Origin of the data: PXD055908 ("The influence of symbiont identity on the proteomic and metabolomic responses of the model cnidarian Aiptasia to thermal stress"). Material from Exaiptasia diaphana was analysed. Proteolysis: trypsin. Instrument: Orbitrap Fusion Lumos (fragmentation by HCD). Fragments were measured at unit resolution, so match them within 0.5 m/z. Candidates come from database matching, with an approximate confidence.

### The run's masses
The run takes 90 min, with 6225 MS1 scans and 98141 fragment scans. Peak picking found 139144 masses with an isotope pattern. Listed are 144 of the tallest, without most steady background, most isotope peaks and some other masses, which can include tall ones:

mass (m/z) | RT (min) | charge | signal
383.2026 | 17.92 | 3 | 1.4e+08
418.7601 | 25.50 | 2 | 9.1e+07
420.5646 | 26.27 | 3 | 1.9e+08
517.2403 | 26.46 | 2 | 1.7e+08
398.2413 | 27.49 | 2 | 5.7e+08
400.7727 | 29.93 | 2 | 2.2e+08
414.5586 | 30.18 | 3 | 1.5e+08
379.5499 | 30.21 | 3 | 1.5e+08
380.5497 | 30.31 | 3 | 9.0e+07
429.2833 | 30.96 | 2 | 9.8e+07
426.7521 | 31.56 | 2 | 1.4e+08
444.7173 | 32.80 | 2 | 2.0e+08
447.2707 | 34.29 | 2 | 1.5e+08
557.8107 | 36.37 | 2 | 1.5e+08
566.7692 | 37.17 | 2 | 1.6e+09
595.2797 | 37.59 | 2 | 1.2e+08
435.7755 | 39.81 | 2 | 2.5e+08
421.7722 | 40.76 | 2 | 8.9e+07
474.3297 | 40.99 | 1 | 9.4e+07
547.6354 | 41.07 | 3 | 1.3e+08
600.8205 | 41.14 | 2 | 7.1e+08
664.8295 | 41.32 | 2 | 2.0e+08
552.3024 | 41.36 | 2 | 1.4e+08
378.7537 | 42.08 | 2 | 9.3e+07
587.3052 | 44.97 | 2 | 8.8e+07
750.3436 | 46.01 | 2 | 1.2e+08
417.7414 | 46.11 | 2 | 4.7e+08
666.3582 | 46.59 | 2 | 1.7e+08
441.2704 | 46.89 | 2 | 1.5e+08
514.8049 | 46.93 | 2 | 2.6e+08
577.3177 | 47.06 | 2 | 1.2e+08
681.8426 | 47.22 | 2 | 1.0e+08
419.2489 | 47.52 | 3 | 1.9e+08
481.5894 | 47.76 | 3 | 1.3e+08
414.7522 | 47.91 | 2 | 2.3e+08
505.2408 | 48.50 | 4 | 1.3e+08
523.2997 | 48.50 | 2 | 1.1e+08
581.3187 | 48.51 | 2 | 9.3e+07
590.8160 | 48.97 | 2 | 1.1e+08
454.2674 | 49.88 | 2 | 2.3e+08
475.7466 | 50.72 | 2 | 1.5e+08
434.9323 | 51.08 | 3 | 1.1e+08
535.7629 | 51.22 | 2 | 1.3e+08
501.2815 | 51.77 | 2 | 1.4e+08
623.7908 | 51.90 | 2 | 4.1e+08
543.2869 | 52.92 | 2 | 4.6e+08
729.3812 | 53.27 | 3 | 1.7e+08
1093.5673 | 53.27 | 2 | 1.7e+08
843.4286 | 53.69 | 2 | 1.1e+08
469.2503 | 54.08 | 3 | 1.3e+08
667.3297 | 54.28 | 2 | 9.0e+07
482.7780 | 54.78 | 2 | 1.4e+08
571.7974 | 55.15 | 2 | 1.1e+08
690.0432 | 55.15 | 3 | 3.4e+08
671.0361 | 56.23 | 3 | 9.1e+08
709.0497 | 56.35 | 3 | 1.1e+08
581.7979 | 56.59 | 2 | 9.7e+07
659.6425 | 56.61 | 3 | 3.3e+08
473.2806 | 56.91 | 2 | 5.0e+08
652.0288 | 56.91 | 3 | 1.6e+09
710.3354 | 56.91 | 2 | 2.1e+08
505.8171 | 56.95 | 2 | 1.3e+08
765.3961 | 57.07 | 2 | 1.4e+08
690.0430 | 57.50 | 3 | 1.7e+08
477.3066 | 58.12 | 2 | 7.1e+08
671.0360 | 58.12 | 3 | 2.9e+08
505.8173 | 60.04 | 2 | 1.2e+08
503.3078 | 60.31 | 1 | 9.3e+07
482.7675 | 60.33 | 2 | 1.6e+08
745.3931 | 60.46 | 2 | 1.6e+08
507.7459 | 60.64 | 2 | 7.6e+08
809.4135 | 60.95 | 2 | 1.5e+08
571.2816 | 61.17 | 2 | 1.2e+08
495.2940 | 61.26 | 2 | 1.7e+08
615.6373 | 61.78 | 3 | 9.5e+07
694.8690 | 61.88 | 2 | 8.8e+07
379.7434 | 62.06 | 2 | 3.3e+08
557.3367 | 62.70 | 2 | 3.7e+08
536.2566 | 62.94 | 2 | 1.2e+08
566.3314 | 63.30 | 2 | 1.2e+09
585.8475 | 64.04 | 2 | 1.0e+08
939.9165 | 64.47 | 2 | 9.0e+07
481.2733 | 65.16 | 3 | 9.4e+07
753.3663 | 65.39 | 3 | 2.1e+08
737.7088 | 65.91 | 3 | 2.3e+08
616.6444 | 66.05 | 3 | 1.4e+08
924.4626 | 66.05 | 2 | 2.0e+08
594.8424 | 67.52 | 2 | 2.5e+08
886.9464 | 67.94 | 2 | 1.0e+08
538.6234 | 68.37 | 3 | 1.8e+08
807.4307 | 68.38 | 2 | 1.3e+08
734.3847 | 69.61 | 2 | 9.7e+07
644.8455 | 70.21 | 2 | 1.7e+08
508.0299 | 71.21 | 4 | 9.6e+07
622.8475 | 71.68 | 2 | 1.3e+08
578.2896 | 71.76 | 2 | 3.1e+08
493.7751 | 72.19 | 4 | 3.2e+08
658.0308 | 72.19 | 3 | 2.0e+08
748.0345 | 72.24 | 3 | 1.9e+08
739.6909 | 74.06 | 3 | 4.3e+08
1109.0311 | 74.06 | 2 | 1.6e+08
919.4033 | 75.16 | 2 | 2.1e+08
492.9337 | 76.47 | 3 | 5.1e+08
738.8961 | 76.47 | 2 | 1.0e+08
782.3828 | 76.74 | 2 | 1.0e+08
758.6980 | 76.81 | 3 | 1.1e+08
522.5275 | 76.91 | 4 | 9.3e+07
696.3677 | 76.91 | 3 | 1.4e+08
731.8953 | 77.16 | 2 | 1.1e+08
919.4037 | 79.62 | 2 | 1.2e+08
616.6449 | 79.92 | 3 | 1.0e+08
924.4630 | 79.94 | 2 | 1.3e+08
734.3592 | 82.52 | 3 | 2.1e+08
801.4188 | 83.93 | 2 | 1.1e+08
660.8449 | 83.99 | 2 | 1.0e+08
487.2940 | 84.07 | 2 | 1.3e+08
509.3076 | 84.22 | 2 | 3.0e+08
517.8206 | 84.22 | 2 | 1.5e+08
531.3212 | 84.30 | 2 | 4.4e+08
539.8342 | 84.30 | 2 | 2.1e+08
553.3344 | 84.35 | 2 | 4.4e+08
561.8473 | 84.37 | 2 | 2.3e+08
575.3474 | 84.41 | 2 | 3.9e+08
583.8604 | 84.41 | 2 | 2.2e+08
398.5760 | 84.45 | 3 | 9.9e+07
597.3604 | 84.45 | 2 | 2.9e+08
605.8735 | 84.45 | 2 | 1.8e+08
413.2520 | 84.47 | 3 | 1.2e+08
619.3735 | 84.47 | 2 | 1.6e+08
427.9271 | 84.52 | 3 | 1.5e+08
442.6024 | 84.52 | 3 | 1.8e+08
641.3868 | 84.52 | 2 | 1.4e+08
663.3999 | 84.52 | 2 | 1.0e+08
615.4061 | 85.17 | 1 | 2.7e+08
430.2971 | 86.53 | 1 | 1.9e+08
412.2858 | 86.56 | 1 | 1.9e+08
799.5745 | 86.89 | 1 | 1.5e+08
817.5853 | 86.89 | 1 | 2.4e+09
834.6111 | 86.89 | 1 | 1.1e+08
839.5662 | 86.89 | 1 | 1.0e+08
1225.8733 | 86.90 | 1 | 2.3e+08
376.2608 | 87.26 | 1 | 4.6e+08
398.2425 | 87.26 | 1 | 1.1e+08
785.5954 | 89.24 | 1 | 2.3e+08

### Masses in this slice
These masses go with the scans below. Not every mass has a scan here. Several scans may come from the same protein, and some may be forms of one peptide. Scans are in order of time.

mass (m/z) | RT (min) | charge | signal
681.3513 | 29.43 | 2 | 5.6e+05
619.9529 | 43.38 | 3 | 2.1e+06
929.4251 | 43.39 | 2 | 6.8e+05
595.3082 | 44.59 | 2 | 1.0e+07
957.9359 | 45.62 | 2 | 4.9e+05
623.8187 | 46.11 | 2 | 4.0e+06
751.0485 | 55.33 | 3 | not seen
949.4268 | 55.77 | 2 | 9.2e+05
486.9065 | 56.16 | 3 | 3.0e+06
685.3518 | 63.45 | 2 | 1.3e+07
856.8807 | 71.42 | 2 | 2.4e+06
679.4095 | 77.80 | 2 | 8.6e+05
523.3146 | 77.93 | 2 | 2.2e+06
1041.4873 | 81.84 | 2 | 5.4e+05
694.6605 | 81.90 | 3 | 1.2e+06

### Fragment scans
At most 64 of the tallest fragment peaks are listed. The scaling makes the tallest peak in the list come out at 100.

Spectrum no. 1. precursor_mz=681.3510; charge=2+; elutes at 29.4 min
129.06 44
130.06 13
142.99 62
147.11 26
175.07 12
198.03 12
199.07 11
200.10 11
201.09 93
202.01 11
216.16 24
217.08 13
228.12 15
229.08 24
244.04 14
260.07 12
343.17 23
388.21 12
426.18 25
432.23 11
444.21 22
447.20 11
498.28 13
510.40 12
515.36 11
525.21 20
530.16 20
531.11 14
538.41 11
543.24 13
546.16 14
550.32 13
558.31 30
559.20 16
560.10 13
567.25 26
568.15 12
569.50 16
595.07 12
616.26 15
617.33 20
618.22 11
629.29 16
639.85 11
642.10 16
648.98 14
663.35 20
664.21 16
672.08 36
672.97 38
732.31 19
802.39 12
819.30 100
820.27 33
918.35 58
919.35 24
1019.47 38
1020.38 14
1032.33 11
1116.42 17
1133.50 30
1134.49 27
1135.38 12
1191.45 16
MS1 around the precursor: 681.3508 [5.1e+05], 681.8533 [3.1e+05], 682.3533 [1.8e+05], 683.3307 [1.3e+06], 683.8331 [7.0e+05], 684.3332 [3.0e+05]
Putative peptide: DINTVSDNDKLK
Est. probability: 99%
Ions assigned:
147.11: y1
260.07: y2
388.21: y3
617.33: y5
732.31: y6
819.30: y7
918.35: y8
1019.47: y9
510.40: y9++
1133.50: y10
567.25: y10++
229.08: b2
343.17: b3
444.21: b4
543.24: b5
129.06: y1-H2O
802.39: y7-NH3
426.18: b4-H2O
525.21: b5-H2O
201.09: a2
672.08: precursor-H2O++
820.27: y7 isotope
919.35: y8 isotope
1020.38: y9 isotope
1134.49: y10 isotope

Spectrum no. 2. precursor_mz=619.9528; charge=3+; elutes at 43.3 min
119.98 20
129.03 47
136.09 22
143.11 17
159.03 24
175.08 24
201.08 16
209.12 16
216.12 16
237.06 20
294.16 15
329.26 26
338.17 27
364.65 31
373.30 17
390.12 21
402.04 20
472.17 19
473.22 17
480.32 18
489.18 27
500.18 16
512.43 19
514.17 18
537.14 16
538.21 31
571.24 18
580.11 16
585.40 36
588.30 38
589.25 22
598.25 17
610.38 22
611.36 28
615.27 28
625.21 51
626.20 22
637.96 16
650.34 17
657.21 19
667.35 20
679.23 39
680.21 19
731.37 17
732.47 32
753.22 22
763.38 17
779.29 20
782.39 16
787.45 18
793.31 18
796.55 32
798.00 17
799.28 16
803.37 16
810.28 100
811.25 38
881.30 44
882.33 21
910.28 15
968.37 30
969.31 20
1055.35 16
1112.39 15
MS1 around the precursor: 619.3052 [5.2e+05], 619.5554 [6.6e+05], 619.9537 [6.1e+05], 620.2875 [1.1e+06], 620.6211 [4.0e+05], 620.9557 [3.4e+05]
Putative peptide: M(ox)GNAVVSAGSSAGQSFSER
Est. probability: 99%
Ions assigned:
175.08: y1
538.21: y4
625.21: y5
753.22: y6
810.28: y7
881.30: y8
968.37: y9
1055.35: y10
1112.39: y11
390.12: b4
489.18: b5
588.30: b6
803.37: b9
402.04: b9++
793.31: y7-NH3
657.21: b7-H2O
480.32: b11-H2O++
119.98: imm F
626.20: y5 isotope
811.25: y7 isotope
882.33: y8 isotope
969.31: y9 isotope

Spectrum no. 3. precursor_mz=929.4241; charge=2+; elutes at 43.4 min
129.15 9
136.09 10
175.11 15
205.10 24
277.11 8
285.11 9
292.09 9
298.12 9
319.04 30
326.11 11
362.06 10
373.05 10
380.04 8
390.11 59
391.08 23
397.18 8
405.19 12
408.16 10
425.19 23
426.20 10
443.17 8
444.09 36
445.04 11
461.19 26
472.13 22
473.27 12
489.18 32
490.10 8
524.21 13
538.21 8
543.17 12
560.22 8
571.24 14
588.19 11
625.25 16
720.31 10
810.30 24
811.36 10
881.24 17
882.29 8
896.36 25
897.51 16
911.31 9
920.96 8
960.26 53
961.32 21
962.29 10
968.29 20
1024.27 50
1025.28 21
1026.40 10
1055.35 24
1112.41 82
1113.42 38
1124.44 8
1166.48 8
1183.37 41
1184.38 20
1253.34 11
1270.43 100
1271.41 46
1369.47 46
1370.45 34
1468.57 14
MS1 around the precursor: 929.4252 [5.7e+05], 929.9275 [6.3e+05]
Same neutral mass as scan 2, at another charge and at about the same time. Recurring here: that scan's y1, y4, y5, y7, y8, y9, y10 and y11.
Putative peptide: M(ox)GNAVVSAGSSAGQSFSER
Est. probability: 99%
Ions assigned:
175.11: y1
538.21: y4
625.25: y5
810.30: y7
881.24: y8
968.29: y9
1055.35: y10
1112.41: y11
1183.37: y12
1270.43: y13
1369.47: y14
1468.57: y15
205.10: b2
319.04: b3
390.11: b4
489.18: b5
588.19: b6
1166.48: y12-NH3
472.13: b5-NH3
571.24: b6-NH3
960.26: b11-NH3
362.06: a4
461.19: a5
560.22: a6
373.05: b4-NH3 or y3-H2O
490.10: b5 isotope
811.36: y7 isotope
882.29: y8 isotope
961.32: b11-NH3 isotope
1113.42: y11 isotope
1184.38: y12 isotope
1271.41: y13 isotope
1370.45: y14 isotope

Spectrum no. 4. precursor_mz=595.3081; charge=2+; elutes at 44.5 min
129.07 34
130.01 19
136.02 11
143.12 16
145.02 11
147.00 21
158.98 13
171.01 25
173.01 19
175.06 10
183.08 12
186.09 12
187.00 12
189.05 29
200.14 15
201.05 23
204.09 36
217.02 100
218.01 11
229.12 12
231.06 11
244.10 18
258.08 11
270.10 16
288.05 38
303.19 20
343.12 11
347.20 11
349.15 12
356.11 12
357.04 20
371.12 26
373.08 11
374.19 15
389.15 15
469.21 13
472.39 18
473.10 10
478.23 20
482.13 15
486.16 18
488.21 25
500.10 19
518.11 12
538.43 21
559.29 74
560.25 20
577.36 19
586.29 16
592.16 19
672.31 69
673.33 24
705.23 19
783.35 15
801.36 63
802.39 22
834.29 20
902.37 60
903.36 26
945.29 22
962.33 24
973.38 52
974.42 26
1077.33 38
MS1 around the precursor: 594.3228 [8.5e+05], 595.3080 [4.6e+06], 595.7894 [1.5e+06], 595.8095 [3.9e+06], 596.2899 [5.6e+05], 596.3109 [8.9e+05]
Putative peptide: TDATEIANAVGK
Est. probability: 99%
Ions assigned:
147.00: y1
204.09: y2
303.19: y3
374.19: y4
488.21: y5
559.29: y6
672.31: y7
801.36: y8
902.37: y9
973.38: y10
217.02: b2
288.05: b3
389.15: b4
518.11: b5
129.07: y1-H2O
186.09: y2-H2O
356.11: y4-H2O
783.35: y8-H2O
270.10: b3-H2O
371.12: b4-H2O
500.10: b5-H2O
189.05: a2
586.29: precursor-H2O++
560.25: y6 isotope
673.33: y7 isotope
802.39: y8 isotope
903.36: y9 isotope
974.42: y10 isotope

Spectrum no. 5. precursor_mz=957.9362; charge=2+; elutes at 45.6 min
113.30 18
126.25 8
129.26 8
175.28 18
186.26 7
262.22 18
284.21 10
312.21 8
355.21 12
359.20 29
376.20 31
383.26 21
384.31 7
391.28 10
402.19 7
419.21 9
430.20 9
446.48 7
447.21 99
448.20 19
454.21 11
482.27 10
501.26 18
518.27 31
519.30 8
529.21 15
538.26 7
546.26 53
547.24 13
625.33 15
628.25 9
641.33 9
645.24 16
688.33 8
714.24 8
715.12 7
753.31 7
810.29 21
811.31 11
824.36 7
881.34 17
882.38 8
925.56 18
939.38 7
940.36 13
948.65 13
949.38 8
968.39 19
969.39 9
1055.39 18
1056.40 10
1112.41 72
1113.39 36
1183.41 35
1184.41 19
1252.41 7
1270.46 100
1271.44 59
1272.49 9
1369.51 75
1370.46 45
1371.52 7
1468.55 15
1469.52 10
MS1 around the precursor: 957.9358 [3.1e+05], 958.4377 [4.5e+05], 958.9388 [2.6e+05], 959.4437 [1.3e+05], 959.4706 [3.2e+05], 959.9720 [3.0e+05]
Relative to scan 2, this peptide measures about 57.02 Da heavier. Recurring here: that scan's y4, y5, y6, y7, y8, y9, y10 and y11. Shifted by that mass: scan 2's b4 to 447.21, b5 to 546.26, b6 to 645.24.
Putative peptide: (cam)-M(ox)GNAVVSAGSSAGQSFSER
Est. probability: 60%
Ions assigned:
175.28: y1
391.28: y3
538.26: y4
625.33: y5
753.31: y6
810.29: y7
881.34: y8
968.39: y9
1055.39: y10
1112.41: y11
1183.41: y12
1270.46: y13
1369.51: y14
1468.55: y15
262.22: b2
376.20: b3
447.21: b4
546.26: b5
645.24: b6
1252.41: y13-H2O
359.20: b3-NH3
430.20: b4-NH3
529.21: b5-NH3
628.25: b6-NH3
714.24: b7-H2O
419.21: a4
518.27: a5
948.65: precursor-H2O++
448.20: b4 isotope
547.24: b5 isotope
811.31: y7 isotope
882.38: y8 isotope
969.39: y9 isotope
1056.40: y10 isotope
1113.39: y11 isotope
1184.41: y12 isotope
1271.44: y13 isotope
1370.46: y14 isotope
1469.52: y15 isotope

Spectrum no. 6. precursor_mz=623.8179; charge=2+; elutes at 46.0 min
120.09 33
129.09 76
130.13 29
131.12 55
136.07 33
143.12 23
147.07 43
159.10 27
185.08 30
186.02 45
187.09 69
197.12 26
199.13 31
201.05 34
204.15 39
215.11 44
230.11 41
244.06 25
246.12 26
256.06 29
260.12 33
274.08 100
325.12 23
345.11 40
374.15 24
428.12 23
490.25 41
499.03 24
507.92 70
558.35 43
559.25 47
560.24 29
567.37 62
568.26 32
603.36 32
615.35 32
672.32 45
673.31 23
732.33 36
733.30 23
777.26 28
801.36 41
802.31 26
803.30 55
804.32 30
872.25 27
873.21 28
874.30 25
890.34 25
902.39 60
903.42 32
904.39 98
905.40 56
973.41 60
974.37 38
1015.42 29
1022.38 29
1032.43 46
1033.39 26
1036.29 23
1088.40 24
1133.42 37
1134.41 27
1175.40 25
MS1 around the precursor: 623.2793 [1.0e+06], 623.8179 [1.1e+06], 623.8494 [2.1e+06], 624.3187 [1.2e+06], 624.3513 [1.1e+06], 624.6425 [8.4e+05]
Against scan 4, this peptide measures about 57.02 Da heavier. Shared peaks include that scan's y1, y2, y4, y6, y7, y8, y9 and y10. Shifted by that mass: scan 4's b2 to 274.08, b3 to 345.11.
Putative peptide: (cam)-TDATEIANAVGK
Est. probability: 85%
Ions assigned:
147.07: y1
204.15: y2
374.15: y4
559.25: y6
672.32: y7
801.36: y8
902.39: y9
973.41: y10
1088.40: y11
159.10: b1
274.08: b2
345.11: b3
873.21: b8
129.09: y1-H2O
186.02: y2-H2O
256.06: b2-H2O
428.12: b4-H2O
131.12: a1
246.12: a2
1015.42: a10
673.31: y7 isotope
802.31: y8 isotope
903.42: y9 isotope
974.37: y10 isotope

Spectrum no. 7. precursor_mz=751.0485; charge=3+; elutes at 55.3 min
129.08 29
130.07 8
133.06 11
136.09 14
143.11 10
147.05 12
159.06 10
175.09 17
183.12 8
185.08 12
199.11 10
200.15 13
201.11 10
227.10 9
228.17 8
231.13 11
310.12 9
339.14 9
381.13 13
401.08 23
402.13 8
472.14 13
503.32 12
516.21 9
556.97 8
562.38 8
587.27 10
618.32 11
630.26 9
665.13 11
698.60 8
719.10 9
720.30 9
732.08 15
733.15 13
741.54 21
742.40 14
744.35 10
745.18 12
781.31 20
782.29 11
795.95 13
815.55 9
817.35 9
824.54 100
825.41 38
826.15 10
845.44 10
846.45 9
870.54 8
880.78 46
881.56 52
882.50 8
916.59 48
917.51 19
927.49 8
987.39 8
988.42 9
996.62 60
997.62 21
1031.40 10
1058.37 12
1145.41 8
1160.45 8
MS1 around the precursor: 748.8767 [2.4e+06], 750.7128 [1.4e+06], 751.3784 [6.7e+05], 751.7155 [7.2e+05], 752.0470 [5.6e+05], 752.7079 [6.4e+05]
Putative peptide: EEC(cam)ALGERPLSQVYDTVKR via the M+1 peak
Est. probability: 99%
Ions assigned:
175.09: y1
503.32: y4
618.32: y5
781.31: y6
795.95: y13++
824.54: y14++
916.59: y16++
996.62: y17++
817.35: b14++
401.08: b3-H2O
472.14: b4-H2O
927.49: b8-H2O
231.13: a2
880.78: y15++ or y7
136.09: imm Y
782.29: y6 isotope

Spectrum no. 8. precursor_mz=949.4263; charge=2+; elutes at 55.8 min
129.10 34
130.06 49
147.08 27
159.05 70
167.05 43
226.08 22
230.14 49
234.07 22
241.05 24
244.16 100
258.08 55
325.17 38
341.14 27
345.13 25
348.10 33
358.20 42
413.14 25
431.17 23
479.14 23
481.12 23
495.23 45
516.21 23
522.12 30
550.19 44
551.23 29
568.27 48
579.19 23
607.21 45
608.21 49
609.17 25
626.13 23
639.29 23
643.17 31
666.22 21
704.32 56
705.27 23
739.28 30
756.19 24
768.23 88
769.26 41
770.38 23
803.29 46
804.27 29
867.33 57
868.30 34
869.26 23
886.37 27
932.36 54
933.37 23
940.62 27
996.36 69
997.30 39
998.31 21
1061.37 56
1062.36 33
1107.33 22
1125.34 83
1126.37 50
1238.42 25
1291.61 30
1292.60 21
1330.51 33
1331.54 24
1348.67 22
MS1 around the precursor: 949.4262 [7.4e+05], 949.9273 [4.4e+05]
Putative peptide: WASSNNLEEVC(cam)LM(ox)NSK
Est. probability: 99%
Ions assigned:
147.08: y1
234.07: y2
348.10: y3
495.23: y4
608.21: y5
768.23: y6
867.33: y7
996.36: y8
1125.34: y9
1238.42: y10
258.08: b2
345.13: b3
129.10: y1-H2O
1107.33: y9-H2O
241.05: b2-NH3
643.17: b6-NH3
756.19: b7-NH3
230.14: a2
940.62: precursor-H2O++
609.17: y5 isotope
769.26: y6 isotope
868.30: y7 isotope
997.30: y8 isotope
1126.37: y9 isotope

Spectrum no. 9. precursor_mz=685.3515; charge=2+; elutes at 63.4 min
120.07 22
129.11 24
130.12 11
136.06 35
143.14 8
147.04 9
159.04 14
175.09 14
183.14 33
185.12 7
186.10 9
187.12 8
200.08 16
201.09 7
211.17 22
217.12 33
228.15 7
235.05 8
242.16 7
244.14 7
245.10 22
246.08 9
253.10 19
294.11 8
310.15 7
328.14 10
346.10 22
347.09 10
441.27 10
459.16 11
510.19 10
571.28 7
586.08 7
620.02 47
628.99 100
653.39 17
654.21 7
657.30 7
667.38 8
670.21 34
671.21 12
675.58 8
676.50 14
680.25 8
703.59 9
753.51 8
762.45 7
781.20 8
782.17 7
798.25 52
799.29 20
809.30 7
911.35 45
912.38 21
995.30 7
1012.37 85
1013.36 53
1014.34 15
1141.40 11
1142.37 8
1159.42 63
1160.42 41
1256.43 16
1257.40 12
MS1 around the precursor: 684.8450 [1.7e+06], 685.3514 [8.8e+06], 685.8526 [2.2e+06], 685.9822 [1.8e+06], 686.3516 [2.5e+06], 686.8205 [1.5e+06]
Putative peptide: IPFTLQC(cam)YTAR
Est. probability: 99%
Ions assigned:
175.09: y1
246.08: y2
347.09: y3
510.19: y4
670.21: y5
798.25: y6
911.35: y7
1012.37: y8
1159.42: y9
1256.43: y10
628.99: y10++
211.17: b2
459.16: b4
228.15: y2-H2O
781.20: y6-NH3
1141.40: y9-H2O
571.28: y9-H2O++
441.27: b4-H2O
183.14: a2
676.50: precursor-H2O++
120.07: imm F
136.06: imm Y
671.21: y5 isotope
799.29: y6 isotope
912.38: y7 isotope
1013.36: y8 isotope
1142.37: y9-H2O isotope
1160.42: y9 isotope
1257.40: y10 isotope

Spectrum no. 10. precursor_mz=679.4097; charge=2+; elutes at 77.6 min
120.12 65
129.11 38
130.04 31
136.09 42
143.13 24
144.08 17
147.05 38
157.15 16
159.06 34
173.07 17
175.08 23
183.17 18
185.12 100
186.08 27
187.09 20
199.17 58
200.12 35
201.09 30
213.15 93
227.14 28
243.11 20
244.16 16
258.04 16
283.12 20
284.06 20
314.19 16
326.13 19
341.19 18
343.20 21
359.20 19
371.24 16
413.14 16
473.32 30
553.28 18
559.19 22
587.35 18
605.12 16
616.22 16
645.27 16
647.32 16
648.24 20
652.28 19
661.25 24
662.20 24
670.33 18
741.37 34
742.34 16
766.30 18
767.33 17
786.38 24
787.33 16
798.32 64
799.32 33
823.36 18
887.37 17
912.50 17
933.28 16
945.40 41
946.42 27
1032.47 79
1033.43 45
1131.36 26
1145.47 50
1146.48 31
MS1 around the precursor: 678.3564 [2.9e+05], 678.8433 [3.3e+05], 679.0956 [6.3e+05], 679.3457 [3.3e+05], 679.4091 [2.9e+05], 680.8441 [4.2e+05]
Putative peptide: VLLSFGPE(cam)VLVK
Est. probability: 70%
Ions assigned:
147.05: y1
359.20: y3
741.37: y6
371.24: y6++
798.32: y7
945.40: y8
473.32: y8++
1032.47: y9
1145.47: y10
213.15: b2
326.13: b3
413.14: b4
129.11: y1-H2O
341.19: y3-H2O
185.12: a2
670.33: precursor-H2O++
120.12: imm F
742.34: y6 isotope
799.32: y7 isotope
946.42: y8 isotope
1033.43: y9 isotope
1146.48: y10 isotope

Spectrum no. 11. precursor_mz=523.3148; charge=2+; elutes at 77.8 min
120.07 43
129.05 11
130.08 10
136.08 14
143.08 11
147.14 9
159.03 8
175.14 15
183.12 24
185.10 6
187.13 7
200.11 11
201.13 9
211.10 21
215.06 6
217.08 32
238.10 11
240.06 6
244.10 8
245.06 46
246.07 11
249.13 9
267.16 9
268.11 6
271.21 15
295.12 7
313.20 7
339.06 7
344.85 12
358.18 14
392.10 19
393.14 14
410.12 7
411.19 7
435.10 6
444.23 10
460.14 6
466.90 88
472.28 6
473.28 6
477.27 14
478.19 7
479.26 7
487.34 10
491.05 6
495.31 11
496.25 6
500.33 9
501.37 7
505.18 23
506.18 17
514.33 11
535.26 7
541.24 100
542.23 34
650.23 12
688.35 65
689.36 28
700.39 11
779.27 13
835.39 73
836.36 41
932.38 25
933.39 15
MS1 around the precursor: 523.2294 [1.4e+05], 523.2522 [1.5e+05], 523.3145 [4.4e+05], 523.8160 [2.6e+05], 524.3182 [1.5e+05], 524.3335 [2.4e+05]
Putative peptide: LPFFPGLVR
Est. probability: 90%
Ions assigned:
175.14: y1
444.23: y4
541.24: y5
271.21: y5++
688.35: y6
344.85: y6++
835.39: y7
932.38: y8
466.90: y8++
211.10: b2
358.18: b3
505.18: b4
183.12: a2
514.33: precursor-H2O++
120.07: imm F
542.23: y5 isotope
689.36: y6 isotope
836.36: y7 isotope
933.39: y8 isotope

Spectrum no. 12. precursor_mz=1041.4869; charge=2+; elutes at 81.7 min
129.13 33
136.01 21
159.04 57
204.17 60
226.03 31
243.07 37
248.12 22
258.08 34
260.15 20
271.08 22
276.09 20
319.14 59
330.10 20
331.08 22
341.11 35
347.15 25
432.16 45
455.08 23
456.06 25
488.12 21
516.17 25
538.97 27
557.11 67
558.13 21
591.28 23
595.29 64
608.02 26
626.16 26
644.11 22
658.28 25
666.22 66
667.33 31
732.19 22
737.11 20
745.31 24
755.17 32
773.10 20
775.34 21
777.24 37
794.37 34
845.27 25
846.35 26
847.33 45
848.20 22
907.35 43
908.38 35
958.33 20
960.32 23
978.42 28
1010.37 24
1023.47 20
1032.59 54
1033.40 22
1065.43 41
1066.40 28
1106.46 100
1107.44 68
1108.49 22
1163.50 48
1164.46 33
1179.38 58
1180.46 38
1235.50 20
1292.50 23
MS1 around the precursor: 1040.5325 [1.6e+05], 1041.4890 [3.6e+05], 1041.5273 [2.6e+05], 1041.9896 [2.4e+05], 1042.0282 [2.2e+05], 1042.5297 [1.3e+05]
Putative peptide: QNDDTSEINSALQAYIDGK
Est. probability: 99%
Ions assigned:
204.17: y2
319.14: y3
432.16: y4
595.29: y5
666.22: y6
794.37: y7
907.35: y8
978.42: y9
1065.43: y10
1179.38: y11
1292.50: y12
755.17: y14++
243.07: b2
129.13: y1-H2O
226.03: b2-NH3
341.11: b3-NH3
455.08: b4-H2O
456.06: b4-NH3
557.11: b5-NH3
644.11: b6-NH3
773.10: b7-NH3
330.10: a3
1032.59: precursor-H2O++
136.01: imm Y
558.13: b5-NH3 isotope
667.33: y6 isotope
1066.40: y10 isotope
1180.46: y11 isotope

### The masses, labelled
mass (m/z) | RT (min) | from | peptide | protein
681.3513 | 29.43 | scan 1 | DINTVSDNDKLK | Uncharacterized protein (A0A913XD70)
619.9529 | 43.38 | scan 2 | M(ox)GNAVVSAGSSAGQSFSER | Uncharacterized protein (A0A913XD70)
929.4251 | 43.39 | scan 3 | M(ox)GNAVVSAGSSAGQSFSER | Uncharacterized protein (A0A913XD70)
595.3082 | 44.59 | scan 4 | TDATEIANAVGK | Uncharacterized protein (A0A913XD70)
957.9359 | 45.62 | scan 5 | (cam)-M(ox)GNAVVSAGSSAGQSFSER (uncertain) | Uncharacterized protein (A0A913XD70), if the peptide is right
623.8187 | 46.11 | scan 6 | (cam)-TDATEIANAVGK | Uncharacterized protein (A0A913XD70)
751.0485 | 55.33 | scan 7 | EEC(cam)ALGERPLSQVYDTVKR via the M+1 peak | Uncharacterized protein (A0A913XD70)
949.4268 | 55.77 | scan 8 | WASSNNLEEVC(cam)LM(ox)NSK | Uncharacterized protein (A0A913XD70)
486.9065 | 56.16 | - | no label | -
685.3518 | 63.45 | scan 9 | IPFTLQC(cam)YTAR | Uncharacterized protein (A0A913XD70)
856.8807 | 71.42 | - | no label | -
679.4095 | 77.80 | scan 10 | VLLSFGPE(cam)VLVK (uncertain) | Uncharacterized protein (A0A913XD70), if the peptide is right
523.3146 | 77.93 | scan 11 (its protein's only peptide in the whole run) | LPFFPGLVR | Nucleoside diphosphate kinase (A0A913XCN6) (rests on one peptide)
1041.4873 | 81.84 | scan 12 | QNDDTSEINSALQAYIDGK | Uncharacterized protein (A0A913XD70)
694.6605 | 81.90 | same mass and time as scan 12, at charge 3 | QNDDTSEINSALQAYIDGK | Uncharacterized protein (A0A913XD70)

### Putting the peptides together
- Scans 1, 2, 3, 4, 6, 7, 8, 9 and 12: 7 peptides of Uncharacterized protein (A0A913XD70). These scans cover residues 279-297, 430-460, 475-485, 494-512, 545-560 and 575-586 of its 660 residues. Scans 5 and 10 may belong here too.